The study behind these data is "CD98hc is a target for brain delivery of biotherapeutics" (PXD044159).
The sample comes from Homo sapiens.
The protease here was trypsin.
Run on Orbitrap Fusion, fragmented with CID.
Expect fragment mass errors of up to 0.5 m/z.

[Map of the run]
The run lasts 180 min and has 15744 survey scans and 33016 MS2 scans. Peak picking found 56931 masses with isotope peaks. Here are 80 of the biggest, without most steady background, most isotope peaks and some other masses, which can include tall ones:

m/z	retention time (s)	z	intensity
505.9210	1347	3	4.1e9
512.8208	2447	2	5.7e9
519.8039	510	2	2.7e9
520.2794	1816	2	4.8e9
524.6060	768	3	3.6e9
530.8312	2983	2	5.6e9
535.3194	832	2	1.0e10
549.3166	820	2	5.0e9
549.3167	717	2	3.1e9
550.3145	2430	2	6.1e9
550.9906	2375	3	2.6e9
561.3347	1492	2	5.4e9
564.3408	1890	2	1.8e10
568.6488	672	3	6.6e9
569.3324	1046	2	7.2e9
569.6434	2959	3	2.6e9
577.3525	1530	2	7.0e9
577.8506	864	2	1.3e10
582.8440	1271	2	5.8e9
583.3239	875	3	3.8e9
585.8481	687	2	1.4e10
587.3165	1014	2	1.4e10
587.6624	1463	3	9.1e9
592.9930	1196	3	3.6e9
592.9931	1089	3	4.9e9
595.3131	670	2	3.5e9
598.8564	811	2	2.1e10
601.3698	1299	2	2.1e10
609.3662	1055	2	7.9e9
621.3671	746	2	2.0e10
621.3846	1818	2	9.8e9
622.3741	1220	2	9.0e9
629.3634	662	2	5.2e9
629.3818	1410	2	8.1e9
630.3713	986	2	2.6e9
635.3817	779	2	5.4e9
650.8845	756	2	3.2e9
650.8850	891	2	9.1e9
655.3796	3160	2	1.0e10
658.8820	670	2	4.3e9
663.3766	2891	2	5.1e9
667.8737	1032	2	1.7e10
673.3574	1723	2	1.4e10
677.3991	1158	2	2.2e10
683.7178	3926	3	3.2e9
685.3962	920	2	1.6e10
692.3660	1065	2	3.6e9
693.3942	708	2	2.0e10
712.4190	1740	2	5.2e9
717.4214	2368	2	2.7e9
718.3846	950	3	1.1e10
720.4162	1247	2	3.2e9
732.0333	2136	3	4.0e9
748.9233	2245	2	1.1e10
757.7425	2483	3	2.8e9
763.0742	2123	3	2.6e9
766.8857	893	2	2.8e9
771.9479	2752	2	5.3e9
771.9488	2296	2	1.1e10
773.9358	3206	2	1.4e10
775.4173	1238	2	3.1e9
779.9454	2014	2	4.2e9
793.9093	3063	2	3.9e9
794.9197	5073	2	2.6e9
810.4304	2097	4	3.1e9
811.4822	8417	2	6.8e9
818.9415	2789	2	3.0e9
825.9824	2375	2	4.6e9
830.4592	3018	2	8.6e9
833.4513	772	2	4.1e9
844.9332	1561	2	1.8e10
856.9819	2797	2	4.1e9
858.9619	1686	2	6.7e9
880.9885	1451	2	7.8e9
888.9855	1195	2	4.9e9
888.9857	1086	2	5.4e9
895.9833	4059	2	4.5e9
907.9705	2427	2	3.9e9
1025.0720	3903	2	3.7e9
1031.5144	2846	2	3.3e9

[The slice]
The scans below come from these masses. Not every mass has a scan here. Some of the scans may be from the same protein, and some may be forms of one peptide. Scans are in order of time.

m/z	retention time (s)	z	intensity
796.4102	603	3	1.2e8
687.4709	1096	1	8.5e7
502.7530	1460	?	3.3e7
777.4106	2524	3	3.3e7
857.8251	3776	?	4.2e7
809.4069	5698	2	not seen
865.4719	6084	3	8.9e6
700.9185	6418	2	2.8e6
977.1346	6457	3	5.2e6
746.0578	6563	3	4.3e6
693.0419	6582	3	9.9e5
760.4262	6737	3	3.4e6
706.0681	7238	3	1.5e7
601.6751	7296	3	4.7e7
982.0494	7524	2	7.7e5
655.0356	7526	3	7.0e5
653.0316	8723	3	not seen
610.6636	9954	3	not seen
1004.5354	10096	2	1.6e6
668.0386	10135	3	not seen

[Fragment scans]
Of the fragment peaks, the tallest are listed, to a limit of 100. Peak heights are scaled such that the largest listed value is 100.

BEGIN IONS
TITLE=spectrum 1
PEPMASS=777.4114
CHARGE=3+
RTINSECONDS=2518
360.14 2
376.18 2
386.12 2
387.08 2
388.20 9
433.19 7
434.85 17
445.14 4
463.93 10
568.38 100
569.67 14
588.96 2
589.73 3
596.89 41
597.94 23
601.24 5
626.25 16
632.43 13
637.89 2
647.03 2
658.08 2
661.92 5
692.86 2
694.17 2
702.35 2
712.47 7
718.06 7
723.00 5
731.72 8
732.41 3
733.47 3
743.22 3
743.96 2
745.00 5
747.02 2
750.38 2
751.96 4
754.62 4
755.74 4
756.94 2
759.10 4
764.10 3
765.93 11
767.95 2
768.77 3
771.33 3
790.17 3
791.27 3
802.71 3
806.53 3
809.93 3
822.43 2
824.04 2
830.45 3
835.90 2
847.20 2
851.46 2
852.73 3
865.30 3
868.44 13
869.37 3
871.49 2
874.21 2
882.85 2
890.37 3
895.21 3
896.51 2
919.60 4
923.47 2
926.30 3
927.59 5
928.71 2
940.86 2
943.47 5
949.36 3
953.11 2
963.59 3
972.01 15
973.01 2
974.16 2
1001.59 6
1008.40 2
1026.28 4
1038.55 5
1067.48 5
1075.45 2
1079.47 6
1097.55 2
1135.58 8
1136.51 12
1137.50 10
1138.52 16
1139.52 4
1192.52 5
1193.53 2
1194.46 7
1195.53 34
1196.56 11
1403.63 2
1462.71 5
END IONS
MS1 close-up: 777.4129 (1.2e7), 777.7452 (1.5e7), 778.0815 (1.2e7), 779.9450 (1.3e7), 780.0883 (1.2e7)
Peptide candidates:
1. [TMT6plex]-VGP[Oxidation]P[Oxidation]GSNGNPGPP[Oxidation]GPPGPSGK[TMT6plex], low
2. [TMT6plex]-VGPP[Oxidation]GSNGNP[Oxidation]GPP[Oxidation]GPPGPSGK[TMT6plex], very low
Marked peaks (best match): 376.18 y1, 433.19 y2, 868.44 y7, 434.85 y7^2, 1038.55 y9, 1135.58 y10, 568.38 y10^2, 1192.52 y11, 596.89 y11^2, 1403.63 y13, 702.35 y13^2, 1001.59 y20^2, 1138.52 b10, 569.67 b10^2, 1195.53 b11, 1462.71 b14, 869.37 y7 iso1, 1139.52 b10 iso1, 1193.53 y11 iso1, 1196.56 b11 iso1

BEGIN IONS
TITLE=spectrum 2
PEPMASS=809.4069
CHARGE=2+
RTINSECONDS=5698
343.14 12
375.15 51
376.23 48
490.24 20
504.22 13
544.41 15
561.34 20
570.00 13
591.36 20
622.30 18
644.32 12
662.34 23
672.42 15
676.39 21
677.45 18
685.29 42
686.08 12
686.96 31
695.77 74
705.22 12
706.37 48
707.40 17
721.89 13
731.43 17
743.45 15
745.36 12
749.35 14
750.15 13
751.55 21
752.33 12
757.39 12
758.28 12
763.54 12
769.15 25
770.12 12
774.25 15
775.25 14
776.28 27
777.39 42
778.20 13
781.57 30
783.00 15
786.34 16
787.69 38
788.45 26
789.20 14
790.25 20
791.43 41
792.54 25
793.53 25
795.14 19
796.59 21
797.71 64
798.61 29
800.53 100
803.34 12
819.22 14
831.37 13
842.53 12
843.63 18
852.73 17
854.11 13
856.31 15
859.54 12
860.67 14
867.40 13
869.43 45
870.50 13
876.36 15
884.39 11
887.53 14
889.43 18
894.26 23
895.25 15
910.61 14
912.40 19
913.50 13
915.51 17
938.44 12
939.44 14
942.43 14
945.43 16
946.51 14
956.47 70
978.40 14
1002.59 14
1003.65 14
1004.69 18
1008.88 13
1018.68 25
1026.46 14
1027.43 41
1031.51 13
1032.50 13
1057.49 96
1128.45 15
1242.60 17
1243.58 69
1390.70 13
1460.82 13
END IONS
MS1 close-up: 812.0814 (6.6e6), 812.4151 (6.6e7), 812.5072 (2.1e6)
Peptide candidates:
1. NLFWTSYDTNK[TMT6plex], very high
Marked peaks: 490.24 y2, 591.36 y3, 706.37 y4, 869.43 y5, 956.47 y6, 1057.49 y7, 1243.58 y8, 622.30 y8^2, 1390.70 y9, 695.77 y9^2, 375.15 b3, 561.34 b4, 662.34 b5, 749.35 b6, 912.40 b7, 1027.43 b8, 1128.45 b9, 1242.60 b10, 938.44 y6-H2O, 939.44 y6-NH3, 644.32 b5-H2O, 800.53 parent-H2O^2, 707.40 y4 iso1, 870.50 y5 iso1, 913.50 b7 iso1

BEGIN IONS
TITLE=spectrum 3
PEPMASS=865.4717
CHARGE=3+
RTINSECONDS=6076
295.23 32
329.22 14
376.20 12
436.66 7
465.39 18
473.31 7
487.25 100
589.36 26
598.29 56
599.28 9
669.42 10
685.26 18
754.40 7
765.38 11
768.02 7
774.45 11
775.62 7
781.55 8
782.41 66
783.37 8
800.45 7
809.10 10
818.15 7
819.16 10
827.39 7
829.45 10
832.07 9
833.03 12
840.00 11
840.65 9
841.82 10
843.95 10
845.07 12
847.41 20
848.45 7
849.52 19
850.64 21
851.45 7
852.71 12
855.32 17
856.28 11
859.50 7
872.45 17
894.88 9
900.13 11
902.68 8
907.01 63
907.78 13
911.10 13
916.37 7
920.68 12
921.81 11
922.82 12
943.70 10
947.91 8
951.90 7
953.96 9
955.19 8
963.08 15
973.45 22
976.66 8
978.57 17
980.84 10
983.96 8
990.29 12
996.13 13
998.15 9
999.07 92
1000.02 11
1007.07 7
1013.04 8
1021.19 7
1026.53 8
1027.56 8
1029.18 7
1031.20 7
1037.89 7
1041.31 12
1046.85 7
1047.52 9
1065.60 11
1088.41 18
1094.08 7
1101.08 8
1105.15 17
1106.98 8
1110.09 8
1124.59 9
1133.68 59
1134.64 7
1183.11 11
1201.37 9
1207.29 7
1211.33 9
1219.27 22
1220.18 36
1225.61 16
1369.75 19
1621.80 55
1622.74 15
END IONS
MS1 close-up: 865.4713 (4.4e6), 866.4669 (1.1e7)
Peptide candidates:
1. [TMT6plex]-VGPDALPVSC[Carbamidomethyl]PALN[Deamidated]TPADGRK[TMT6plex], very high
Marked peaks: 376.20 y1, 589.36 y3, 295.23 y3^2, 872.45 y6, 436.66 y6^2, 973.45 y7, 487.25 y7^2, 1088.41 y8, 1369.75 y11, 685.26 y11^2, 765.38 y12^2, 809.10 y13^2, 907.01 y15^2, 999.07 y17^2, 1105.15 y19^2, 1133.68 y20^2, 329.22 b1, 598.29 b4, 669.42 b5, 782.41 b6, 978.57 b8, 1065.60 b9, 1225.61 b10, 1621.80 b14, 1110.09 b20^2, 849.52 y14-H2O^2, 1124.59 y20-H2O^2, 1101.08 b20-H2O^2, 1047.52 b9-H2O or y18-H2O^2, 859.50 parent-H2O^3, 599.28 b4 iso1, 783.37 b6 iso1, 1622.74 b14 iso1

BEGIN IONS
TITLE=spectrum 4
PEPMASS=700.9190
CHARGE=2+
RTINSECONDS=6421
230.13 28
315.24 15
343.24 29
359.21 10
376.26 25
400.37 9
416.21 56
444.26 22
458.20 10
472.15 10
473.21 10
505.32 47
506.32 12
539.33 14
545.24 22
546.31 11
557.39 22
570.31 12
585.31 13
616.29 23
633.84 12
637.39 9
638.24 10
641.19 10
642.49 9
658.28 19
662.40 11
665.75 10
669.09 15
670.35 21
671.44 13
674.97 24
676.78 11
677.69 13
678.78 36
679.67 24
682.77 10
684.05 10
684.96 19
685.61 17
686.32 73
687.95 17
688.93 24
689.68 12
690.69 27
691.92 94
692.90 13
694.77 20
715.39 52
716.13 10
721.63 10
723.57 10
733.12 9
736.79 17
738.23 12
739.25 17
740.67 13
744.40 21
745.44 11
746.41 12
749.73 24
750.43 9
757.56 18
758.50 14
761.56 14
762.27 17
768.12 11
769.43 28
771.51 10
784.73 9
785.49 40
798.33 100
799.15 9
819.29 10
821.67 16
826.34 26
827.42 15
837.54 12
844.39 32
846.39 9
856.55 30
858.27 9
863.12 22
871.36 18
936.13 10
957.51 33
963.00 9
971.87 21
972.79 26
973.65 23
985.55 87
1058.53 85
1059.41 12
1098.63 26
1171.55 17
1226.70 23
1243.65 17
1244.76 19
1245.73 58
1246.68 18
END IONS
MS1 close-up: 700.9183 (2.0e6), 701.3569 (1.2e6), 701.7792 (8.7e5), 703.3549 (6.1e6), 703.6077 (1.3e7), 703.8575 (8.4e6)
Peptide candidates:
1. [TMT6plex]-LTIEVAELQR, very high
Marked peaks: 416.21 y3, 545.24 y4, 616.29 y5, 715.39 y6, 844.39 y7, 957.51 y8, 1058.53 y9, 343.24 b1, 444.26 b2, 557.39 b3, 686.32 b4, 785.49 b5, 856.55 b6, 985.55 b7, 1098.63 b8, 1226.70 b9, 539.33 b3-H2O, 315.24 a1, 691.92 parent-H2O^2, 1059.41 y9 iso1

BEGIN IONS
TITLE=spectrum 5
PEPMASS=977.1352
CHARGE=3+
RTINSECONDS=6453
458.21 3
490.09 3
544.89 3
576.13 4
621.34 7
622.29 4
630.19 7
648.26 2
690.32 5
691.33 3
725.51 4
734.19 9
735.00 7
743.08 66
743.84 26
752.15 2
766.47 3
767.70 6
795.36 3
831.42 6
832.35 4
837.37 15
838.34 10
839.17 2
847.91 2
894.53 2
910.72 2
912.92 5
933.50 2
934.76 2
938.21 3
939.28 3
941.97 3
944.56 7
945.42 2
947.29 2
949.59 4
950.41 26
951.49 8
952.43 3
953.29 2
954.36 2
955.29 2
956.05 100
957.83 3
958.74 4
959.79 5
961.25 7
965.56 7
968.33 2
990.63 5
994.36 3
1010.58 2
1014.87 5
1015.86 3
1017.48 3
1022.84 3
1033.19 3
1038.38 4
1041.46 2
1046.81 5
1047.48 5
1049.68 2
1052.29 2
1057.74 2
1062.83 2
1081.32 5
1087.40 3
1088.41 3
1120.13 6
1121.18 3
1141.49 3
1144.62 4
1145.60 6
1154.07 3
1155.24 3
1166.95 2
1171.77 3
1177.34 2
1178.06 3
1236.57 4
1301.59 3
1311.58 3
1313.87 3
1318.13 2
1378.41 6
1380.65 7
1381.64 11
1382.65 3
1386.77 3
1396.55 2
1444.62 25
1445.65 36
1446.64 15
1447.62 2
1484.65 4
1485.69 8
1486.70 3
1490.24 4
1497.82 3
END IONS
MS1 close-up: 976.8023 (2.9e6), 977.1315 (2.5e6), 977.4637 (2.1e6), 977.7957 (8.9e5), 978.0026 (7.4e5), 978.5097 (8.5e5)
Peptide candidates:
1. [TMT6plex]-VEYPIM[Oxidation]YSTDPEN[Deamidated]GHIFNC[Carbamidomethyl]IQR, low
2. [TMT6plex]-VEYPIM[Oxidation]YSTDPENGHIFNC[Carbamidomethyl]IQR picked at isotope +1, very low
3. [TMT6plex]-VEYPIM[Oxidation]YSTDPENGHIFN[Deamidated]C[Carbamidomethyl]IQR, very low
4. [TMT6plex]-VEYP[Oxidation]IMYSTDPEN[Deamidated]GHIFNC[Carbamidomethyl]IQR, very low
Marked peaks (best match): 690.32 y5, 837.37 y6, 950.41 y7, 1144.62 y9, 1485.69 y12, 743.08 y12^2, 458.21 b2, 621.34 b3, 831.42 b5, 1141.49 b7, 1444.62 b10, 734.19 y12-H2O^2, 1311.58 b9-H2O, 622.29 b3 iso1, 832.35 b5 iso1, 838.34 y6 iso1, 951.49 y7 iso1, 1486.70 y12 iso1

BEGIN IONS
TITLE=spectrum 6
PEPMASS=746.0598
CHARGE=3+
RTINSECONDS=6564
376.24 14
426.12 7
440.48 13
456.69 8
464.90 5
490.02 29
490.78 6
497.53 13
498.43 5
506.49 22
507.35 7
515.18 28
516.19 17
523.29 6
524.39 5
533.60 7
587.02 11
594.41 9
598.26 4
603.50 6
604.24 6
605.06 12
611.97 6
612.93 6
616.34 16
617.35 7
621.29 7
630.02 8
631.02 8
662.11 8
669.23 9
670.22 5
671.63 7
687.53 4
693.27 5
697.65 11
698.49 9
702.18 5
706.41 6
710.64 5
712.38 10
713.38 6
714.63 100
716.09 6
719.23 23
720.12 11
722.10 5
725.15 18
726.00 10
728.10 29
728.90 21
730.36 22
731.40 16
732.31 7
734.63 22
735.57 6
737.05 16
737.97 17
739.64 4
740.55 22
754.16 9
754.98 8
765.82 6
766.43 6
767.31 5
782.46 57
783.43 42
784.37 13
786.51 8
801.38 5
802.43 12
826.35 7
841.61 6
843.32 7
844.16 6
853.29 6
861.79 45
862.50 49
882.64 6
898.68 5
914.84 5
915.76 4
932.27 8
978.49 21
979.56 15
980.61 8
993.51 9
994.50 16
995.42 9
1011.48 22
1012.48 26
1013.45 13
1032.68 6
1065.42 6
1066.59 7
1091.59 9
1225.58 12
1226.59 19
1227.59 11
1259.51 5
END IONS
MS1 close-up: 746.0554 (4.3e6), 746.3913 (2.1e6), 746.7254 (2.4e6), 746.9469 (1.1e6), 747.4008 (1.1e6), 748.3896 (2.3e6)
Relative to scan 3, this peptide measures about 358.24 Da lighter. Shared peaks include scan 3's b6, b8 and b10. Moved by the same mass, divided by the ion's charge: that scan's y8 to 730.36 (y7 here), y11 to 1011.48 (y10 here), y11^2 to 506.49 (y10^2 here), y13^2 to 630.02 (y12^2 here), y15^2 to 728.10 (y14^2 here).
Peptide candidates:
1. [TMT6plex]-VGPDALPVSC[Carbamidomethyl]PALNTPADGR, very high
Marked peaks: 515.18 y5, 616.34 y6, 730.36 y7, 843.32 y8, 1011.48 y10, 506.49 y10^2, 630.02 y12^2, 728.10 y14^2, 782.46 b6, 978.49 b8, 1225.58 b10, 697.65 b12^2, 754.16 b13^2, 861.79 b15^2, 826.35 y8-NH3, 617.35 y6 iso1, 979.56 b8 iso1

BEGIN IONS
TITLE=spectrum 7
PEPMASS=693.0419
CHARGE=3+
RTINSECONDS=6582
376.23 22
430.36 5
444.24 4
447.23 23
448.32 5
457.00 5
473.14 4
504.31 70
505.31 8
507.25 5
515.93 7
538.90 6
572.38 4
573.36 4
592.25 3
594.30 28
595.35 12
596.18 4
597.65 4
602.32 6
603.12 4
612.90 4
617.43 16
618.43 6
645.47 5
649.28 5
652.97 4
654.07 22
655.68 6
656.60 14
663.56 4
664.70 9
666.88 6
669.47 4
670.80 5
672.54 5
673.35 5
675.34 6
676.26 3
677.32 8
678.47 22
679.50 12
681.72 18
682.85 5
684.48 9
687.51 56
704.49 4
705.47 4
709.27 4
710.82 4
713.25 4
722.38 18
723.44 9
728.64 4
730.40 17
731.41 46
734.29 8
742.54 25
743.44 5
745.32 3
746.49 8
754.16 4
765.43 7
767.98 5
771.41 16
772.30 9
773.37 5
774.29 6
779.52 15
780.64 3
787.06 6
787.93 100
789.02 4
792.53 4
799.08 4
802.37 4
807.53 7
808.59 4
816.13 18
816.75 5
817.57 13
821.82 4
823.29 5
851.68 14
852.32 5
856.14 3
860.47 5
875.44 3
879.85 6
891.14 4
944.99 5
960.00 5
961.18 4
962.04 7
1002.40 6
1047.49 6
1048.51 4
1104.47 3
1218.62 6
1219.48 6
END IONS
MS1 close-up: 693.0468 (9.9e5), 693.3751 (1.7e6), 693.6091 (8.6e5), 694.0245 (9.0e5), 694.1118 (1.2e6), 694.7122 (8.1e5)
Peptide candidates:
1. [TMT6plex]-VDLVDFEGNHQFAK[TMT6plex], very high
Marked peaks: 376.23 y1, 447.23 y2, 594.30 y3, 722.38 y4, 654.07 y9^2, 817.57 y12^2, 444.24 b2, 771.41 b5, 1047.49 b7, 1104.47 b8, 1218.62 b9, 678.47 b10^2, 742.54 b11^2, 816.13 b12^2, 851.68 b13^2, 448.32 y2 iso1, 595.35 y3 iso1, 723.44 y4 iso1, 772.30 b5 iso1, 1048.51 b7 iso1, 1219.48 b9 iso1

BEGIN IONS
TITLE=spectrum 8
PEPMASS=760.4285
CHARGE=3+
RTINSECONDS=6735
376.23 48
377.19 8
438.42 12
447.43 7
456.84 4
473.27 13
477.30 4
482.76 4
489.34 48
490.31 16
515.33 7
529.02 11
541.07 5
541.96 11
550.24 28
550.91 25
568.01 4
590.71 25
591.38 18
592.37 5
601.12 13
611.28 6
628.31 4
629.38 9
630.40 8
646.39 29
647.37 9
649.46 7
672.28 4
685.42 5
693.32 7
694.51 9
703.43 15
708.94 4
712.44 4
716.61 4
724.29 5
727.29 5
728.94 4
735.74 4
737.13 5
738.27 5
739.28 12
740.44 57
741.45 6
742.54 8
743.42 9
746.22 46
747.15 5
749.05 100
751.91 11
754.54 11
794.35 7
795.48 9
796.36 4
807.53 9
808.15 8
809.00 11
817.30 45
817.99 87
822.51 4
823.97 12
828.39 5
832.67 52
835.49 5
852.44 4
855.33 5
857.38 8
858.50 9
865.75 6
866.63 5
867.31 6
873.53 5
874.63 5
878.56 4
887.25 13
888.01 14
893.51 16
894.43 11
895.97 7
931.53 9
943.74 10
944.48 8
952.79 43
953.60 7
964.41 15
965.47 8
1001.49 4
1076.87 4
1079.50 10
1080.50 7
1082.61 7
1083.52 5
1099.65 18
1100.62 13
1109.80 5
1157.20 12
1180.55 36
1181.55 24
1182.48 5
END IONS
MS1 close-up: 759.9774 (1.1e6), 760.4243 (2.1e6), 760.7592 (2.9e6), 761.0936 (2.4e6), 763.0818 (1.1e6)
Peptide candidates:
1. [TMT6plex]-QSFTTVADTPENLR[Deamidated]LK[TMT6plex], very high
Marked peaks: 376.23 y1, 489.34 y2, 646.39 y3, 873.53 y5, 1099.65 y7, 601.12 y8^2, 743.42 y11^2, 693.32 b4, 794.35 b5, 893.51 b6, 964.41 b7, 1079.50 b8, 1180.55 b9, 590.71 b9^2, 817.30 b13^2, 895.97 b14^2, 952.79 b15^2, 629.38 y3-NH3, 1082.61 y7-NH3, 751.91 b12-H2O^2, 754.54 parent-H2O^3, 377.19 y1 iso1, 490.31 y2 iso1, 647.37 y3 iso1, 894.43 b6 iso1, 965.47 b7 iso1, 1080.50 b8 iso1, 1083.52 y7-NH3 iso1, 1100.62 y7 iso1, 1181.55 b9 iso1

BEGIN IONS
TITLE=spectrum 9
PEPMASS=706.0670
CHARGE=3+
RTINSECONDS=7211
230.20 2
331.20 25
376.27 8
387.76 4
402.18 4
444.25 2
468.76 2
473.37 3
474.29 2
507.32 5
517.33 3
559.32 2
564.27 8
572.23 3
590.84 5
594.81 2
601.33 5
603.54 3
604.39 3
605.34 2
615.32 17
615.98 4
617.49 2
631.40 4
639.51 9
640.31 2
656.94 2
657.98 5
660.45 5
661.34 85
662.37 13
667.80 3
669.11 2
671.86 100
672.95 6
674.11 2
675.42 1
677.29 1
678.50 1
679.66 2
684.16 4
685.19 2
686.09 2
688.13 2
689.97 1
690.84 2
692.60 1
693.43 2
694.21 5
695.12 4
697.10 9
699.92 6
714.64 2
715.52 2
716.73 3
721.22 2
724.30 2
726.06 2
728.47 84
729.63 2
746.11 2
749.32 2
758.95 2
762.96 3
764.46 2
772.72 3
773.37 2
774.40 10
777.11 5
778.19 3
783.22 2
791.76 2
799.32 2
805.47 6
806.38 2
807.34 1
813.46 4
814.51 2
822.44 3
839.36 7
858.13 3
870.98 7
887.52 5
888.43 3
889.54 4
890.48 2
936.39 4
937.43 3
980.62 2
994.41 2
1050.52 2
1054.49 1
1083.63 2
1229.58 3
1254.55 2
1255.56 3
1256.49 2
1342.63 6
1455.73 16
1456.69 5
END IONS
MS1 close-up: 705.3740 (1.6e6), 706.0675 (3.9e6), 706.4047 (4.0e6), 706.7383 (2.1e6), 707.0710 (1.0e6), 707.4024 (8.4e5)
Peptide candidates:
1. [TMT6plex]-RQM[Oxidation]LTASHTLAVDAK[TMT6plex], very low
Marked peaks: 376.27 y1, 1083.63 y8, 1342.63 y11, 671.86 y11^2, 774.40 b4, 387.76 b4^2, 517.33 b7^2, 870.98 b14^2, 331.20 b3^2 or y4^2, 661.34 y4 or b3, 728.47 b11^2 or y12^2, 1455.73 b11 or y12

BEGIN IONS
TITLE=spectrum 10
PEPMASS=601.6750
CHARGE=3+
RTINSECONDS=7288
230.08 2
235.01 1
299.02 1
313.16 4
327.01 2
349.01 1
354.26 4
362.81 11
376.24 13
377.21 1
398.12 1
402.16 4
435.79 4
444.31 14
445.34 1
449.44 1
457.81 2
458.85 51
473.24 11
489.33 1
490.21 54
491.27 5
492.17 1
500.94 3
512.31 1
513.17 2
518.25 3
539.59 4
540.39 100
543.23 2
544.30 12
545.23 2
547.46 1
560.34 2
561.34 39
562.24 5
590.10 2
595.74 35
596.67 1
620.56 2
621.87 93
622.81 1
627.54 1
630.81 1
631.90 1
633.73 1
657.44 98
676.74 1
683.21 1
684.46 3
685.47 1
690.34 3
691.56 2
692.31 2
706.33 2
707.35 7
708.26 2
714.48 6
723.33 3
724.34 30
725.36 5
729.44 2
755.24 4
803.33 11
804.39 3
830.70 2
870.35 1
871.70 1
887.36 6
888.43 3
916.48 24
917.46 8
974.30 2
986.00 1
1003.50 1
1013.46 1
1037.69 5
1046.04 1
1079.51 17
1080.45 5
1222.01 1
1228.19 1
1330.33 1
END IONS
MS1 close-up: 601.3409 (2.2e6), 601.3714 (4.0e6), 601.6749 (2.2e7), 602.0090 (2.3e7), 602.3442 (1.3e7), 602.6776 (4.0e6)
Peptide candidates:
1. [TMT6plex]-FLAYM[Oxidation]EDRRK[TMT6plex], high
Marked peaks: 376.24 y1, 803.33 y4, 402.16 y4^2, 1079.51 y6, 540.39 y6^2, 621.87 y7^2, 657.44 y8^2, 490.21 b2, 561.34 b3, 724.34 b4, 362.81 b4^2, 500.94 b6^2, 714.48 b9^2, 457.81 y5-H2O^2, 473.24 b2-NH3, 544.30 b3-NH3, 595.74 parent-H2O^3, 491.27 b2 iso1, 545.23 b3-NH3 iso1, 562.24 b3 iso1, 725.36 b4 iso1, 804.39 y4 iso1, 1080.45 y6 iso1

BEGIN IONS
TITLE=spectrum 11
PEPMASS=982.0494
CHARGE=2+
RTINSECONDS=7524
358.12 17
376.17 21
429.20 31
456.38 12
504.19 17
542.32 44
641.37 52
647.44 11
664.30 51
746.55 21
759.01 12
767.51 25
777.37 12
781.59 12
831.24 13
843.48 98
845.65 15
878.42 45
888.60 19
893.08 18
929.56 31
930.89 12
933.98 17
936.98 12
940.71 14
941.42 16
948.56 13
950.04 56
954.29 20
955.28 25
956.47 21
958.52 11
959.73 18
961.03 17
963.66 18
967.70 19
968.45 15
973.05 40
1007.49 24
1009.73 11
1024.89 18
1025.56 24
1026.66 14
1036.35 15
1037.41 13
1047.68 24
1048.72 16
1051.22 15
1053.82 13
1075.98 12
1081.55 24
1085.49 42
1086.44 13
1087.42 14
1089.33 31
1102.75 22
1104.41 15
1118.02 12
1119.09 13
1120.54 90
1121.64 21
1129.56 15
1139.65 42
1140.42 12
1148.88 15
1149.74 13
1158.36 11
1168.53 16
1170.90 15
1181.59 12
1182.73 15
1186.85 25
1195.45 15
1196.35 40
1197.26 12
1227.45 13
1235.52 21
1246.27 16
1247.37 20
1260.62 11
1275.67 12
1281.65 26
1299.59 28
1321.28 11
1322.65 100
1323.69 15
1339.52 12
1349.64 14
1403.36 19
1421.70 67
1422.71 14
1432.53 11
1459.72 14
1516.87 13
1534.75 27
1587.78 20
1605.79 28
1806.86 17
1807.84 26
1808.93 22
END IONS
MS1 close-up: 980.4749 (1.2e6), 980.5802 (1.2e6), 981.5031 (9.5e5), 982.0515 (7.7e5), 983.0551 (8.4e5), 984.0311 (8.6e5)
Peptide candidates:
1. [TMT6plex]-QALVSDLETIC[Carbamidomethyl]GAK[TMT6plex], very high
Marked peaks: 376.17 y1, 664.30 y4, 777.37 y5, 878.42 y6, 1007.49 y7, 1120.54 y8, 1235.52 y9, 1322.65 y10, 1421.70 y11, 1534.75 y12, 1605.79 y13, 358.12 b1, 429.20 b2, 542.32 b3, 641.37 b4, 843.48 b6, 1085.49 b8, 1299.59 b10, 1459.72 b11, 1587.78 b13, 1168.53 b9-H2O, 1281.65 b10-H2O, 504.19 y3 or y7^2, 973.05 parent-H2O^2, 1086.44 b8 iso1, 1121.64 y8 iso1, 1323.69 y10 iso1, 1422.71 y11 iso1

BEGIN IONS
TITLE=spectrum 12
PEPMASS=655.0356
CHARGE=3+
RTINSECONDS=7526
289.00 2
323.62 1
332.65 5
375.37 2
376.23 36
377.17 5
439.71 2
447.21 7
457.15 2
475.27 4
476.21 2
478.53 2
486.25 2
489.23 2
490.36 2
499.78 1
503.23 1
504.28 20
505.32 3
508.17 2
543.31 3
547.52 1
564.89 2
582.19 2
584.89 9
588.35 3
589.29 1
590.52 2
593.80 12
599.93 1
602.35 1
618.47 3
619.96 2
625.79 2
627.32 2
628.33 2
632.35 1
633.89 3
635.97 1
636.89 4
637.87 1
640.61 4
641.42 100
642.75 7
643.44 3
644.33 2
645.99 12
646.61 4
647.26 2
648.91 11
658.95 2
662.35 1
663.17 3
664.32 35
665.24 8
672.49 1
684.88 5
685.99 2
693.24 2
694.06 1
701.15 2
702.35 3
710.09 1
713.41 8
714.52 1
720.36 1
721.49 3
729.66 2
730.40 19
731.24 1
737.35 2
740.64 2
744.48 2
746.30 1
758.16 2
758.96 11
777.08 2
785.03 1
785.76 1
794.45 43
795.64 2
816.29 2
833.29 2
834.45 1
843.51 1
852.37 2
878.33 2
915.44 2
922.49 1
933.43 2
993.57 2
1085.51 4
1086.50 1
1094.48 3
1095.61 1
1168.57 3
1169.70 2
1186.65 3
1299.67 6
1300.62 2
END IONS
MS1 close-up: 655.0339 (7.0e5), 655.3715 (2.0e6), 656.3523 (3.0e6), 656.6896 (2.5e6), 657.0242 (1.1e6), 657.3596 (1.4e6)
Same neutral mass as scan 11, in a different charge state and at about the same time. The peaks in common include that scan's b4, b8, b10, y1 and y4.
Peptide candidates:
1. [TMT6plex]-QALVSDLETIC[Carbamidomethyl]GAK[TMT6plex], very high
Marked peaks: 376.23 y1, 447.21 y2, 504.28 y3, 664.32 y4, 332.65 y4^2, 439.71 y6^2, 618.47 y9^2, 641.42 b4, 1085.51 b8, 543.31 b8^2, 1186.65 b9, 593.80 b9^2, 1299.67 b10, 730.40 b11^2, 794.45 b13^2, 702.35 y11-H2O^2, 1168.57 b9-H2O, 584.89 b9-H2O^2, 721.49 b11-H2O^2, 758.96 b12^2 or y12-H2O^2, 648.91 parent-H2O^3, 377.17 y1 iso1, 505.32 y3 iso1, 665.24 y4 iso1, 1086.50 b8 iso1, 1169.70 b9-H2O iso1, 1300.62 b10 iso1

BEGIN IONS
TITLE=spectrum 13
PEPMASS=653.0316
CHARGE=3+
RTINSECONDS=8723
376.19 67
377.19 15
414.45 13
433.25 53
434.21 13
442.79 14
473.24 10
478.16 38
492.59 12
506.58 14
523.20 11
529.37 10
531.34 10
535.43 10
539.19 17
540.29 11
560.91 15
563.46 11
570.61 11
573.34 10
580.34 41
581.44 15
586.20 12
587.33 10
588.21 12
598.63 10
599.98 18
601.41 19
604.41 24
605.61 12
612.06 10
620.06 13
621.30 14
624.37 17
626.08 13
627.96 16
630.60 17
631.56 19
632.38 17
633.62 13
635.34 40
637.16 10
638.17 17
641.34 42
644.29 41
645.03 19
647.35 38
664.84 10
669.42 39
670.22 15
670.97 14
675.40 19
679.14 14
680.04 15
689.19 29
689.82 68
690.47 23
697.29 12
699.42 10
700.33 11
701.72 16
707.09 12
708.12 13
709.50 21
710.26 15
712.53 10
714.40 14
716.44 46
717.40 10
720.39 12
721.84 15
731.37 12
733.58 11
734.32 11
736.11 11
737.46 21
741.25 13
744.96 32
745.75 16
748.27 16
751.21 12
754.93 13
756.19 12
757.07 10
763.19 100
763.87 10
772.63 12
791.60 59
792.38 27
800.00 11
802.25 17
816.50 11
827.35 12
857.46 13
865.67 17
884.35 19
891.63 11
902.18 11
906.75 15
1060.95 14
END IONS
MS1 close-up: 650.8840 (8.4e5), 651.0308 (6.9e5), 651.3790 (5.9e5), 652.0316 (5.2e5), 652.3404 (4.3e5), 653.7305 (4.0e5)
Peptide candidates: unassigned

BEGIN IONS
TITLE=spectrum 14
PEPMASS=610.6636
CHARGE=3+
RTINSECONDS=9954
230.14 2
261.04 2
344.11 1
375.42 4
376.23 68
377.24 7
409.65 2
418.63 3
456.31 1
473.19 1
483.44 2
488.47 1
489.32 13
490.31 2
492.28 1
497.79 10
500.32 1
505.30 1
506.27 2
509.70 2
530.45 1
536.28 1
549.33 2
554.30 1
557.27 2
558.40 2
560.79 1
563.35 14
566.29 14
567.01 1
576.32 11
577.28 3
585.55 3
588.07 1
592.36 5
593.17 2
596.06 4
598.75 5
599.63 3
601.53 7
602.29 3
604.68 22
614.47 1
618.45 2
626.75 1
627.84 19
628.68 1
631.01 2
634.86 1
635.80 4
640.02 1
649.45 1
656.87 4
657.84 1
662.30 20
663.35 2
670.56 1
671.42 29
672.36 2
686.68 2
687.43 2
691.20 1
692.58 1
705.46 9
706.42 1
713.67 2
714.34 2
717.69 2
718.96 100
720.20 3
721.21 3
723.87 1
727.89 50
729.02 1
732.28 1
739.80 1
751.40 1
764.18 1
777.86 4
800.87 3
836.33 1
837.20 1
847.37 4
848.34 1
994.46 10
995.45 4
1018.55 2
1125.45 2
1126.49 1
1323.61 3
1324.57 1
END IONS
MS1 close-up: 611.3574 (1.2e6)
Peptide candidates:
1. [TMT6plex]-YLPEDFMESLK[TMT6plex], very high
Marked peaks: 376.23 y1, 489.32 y2, 576.32 y3, 705.46 y4, 418.63 y5^2, 506.27 b2, 847.37 b5, 994.46 b6, 497.79 b6^2, 1125.45 b7, 563.35 b7^2, 627.84 b8^2, 671.42 b9^2, 727.89 b10^2, 687.43 y4-H2O, 1323.61 b9-H2O, 662.30 b9-H2O^2, 718.96 b10-H2O^2, 604.68 parent-H2O^3, 377.24 y1 iso1, 490.31 y2 iso1, 577.28 y3 iso1, 706.42 y4 iso1, 848.34 b5 iso1, 995.45 b6 iso1, 1126.49 b7 iso1

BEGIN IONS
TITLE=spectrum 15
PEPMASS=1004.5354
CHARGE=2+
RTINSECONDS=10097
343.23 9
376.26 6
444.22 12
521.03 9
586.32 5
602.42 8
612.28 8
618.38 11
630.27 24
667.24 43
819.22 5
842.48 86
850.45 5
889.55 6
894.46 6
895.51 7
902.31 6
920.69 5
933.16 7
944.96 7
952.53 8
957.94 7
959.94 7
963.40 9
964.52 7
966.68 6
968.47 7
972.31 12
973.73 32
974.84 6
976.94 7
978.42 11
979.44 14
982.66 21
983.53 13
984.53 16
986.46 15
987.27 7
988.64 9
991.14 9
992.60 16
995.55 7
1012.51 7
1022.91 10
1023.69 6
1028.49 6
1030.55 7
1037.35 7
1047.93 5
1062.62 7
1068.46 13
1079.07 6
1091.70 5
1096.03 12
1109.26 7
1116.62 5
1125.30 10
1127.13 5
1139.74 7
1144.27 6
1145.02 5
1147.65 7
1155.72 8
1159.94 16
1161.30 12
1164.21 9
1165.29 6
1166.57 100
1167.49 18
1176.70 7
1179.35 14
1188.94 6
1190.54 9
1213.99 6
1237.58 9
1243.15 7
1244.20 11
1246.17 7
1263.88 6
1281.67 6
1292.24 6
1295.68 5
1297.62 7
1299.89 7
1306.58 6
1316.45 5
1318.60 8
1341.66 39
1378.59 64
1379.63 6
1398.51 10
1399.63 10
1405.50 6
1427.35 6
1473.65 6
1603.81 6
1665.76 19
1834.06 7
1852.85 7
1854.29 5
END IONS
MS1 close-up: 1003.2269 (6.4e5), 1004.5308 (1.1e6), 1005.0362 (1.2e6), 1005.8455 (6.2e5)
Peptide candidates:
1. [TMT6plex]-ITWPN[Deamidated]GLTLDYVTER, very high
Marked peaks: 667.24 y5, 895.51 y7, 1166.57 y10, 1281.67 y11, 1378.59 y12, 1665.76 y14, 343.23 b1, 444.22 b2, 630.27 b3, 842.48 b5, 1012.51 b7, 1341.66 b10, 1603.81 b12, 978.42 y8-H2O, 979.44 y8-NH3, 612.28 b3-H2O, 602.42 a3, 984.53 a7, 1167.49 y10 iso1, 1379.63 y12 iso1

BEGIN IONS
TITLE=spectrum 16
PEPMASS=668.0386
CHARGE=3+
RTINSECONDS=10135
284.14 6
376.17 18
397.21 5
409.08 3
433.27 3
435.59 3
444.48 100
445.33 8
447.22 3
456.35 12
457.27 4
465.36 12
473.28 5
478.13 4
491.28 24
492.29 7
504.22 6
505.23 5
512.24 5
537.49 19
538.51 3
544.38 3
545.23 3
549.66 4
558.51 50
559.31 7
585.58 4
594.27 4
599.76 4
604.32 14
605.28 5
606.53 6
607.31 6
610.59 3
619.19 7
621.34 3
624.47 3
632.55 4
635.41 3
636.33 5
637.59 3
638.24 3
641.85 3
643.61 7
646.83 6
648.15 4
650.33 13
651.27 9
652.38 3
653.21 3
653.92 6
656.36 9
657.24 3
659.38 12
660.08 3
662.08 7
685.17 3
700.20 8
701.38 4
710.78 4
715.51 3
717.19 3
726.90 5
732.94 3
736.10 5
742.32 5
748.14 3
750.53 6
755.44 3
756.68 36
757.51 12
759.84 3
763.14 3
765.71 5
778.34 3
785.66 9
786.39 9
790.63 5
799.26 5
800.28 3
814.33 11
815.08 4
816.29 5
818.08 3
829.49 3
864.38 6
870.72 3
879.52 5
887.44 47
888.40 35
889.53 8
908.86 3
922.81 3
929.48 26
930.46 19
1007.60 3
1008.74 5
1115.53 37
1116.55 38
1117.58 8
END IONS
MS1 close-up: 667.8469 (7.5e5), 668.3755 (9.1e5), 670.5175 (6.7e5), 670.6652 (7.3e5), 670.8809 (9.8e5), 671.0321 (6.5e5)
Peptide candidates:
1. [TMT6plex]-EQVETLWPWIDK[TMT6plex], very high
Marked peaks: 376.17 y1, 491.28 y2, 604.32 y3, 887.44 y5, 444.48 y5^2, 537.49 y6^2, 816.29 b5, 929.48 b6, 465.36 b6^2, 1115.53 b7, 558.51 b7^2, 756.68 b10^2, 814.33 b11^2, 473.28 y2-H2O, 456.35 b6-H2O^2, 492.29 y2 iso1, 605.28 y3 iso1, 930.46 b6 iso1

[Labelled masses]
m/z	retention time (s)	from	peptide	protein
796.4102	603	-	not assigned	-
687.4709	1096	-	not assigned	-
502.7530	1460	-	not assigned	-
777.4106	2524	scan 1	[TMT6plex]-VGP[Oxidation]P[Oxidation]GSNGNPGPP[Oxidation]GPPGPSGK[TMT6plex] (only a guess)	COL2A1, if the peptide is right
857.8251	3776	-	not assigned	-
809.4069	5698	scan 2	NLFWTSYDTNK[TMT6plex]	LRP1
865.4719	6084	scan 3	[TMT6plex]-VGPDALPVSC[Carbamidomethyl]PALN[Deamidated]TPADGRK[TMT6plex]	FBLN7
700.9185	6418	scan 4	[TMT6plex]-LTIEVAELQR	CGNL1
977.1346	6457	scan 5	[TMT6plex]-VEYPIM[Oxidation]YSTDPEN[Deamidated]GHIFNC[Carbamidomethyl]IQR (only a guess)	MGST3, if the peptide is right
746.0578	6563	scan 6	[TMT6plex]-VGPDALPVSC[Carbamidomethyl]PALNTPADGR	FBLN7
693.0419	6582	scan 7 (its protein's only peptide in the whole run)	[TMT6plex]-VDLVDFEGNHQFAK[TMT6plex]	FCN1 (rests on one peptide)
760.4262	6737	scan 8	[TMT6plex]-QSFTTVADTPENLR[Deamidated]LK[TMT6plex]	NEBL
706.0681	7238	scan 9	[TMT6plex]-RQM[Oxidation]LTASHTLAVDAK[TMT6plex] (only a guess)	PTK2B, if the peptide is right
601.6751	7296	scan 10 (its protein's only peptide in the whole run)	[TMT6plex]-FLAYM[Oxidation]EDRRK[TMT6plex]	CHD8 (rests on one peptide)
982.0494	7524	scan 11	[TMT6plex]-QALVSDLETIC[Carbamidomethyl]GAK[TMT6plex]	TRIM3
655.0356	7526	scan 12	[TMT6plex]-QALVSDLETIC[Carbamidomethyl]GAK[TMT6plex]	TRIM3
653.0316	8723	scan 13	not assigned	-
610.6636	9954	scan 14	[TMT6plex]-YLPEDFMESLK[TMT6plex]	PTK2B
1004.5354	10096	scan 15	[TMT6plex]-ITWPN[Deamidated]GLTLDYVTER	LRP1
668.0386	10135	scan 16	[TMT6plex]-EQVETLWPWIDK[TMT6plex]	DST

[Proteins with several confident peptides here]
- Scans 2 and 15: 2 peptides of Prolow-density lipoprotein receptor-related protein 1 (LRP1, Q07954). These scans cover residues 1671-1681 and 3188-3202 of its 4544 residues.
- Scans 3 and 6: 2 peptides of Fibulin-7 (FBLN7, Q53RD9). These scans cover residues 72-92 of its 439 residues.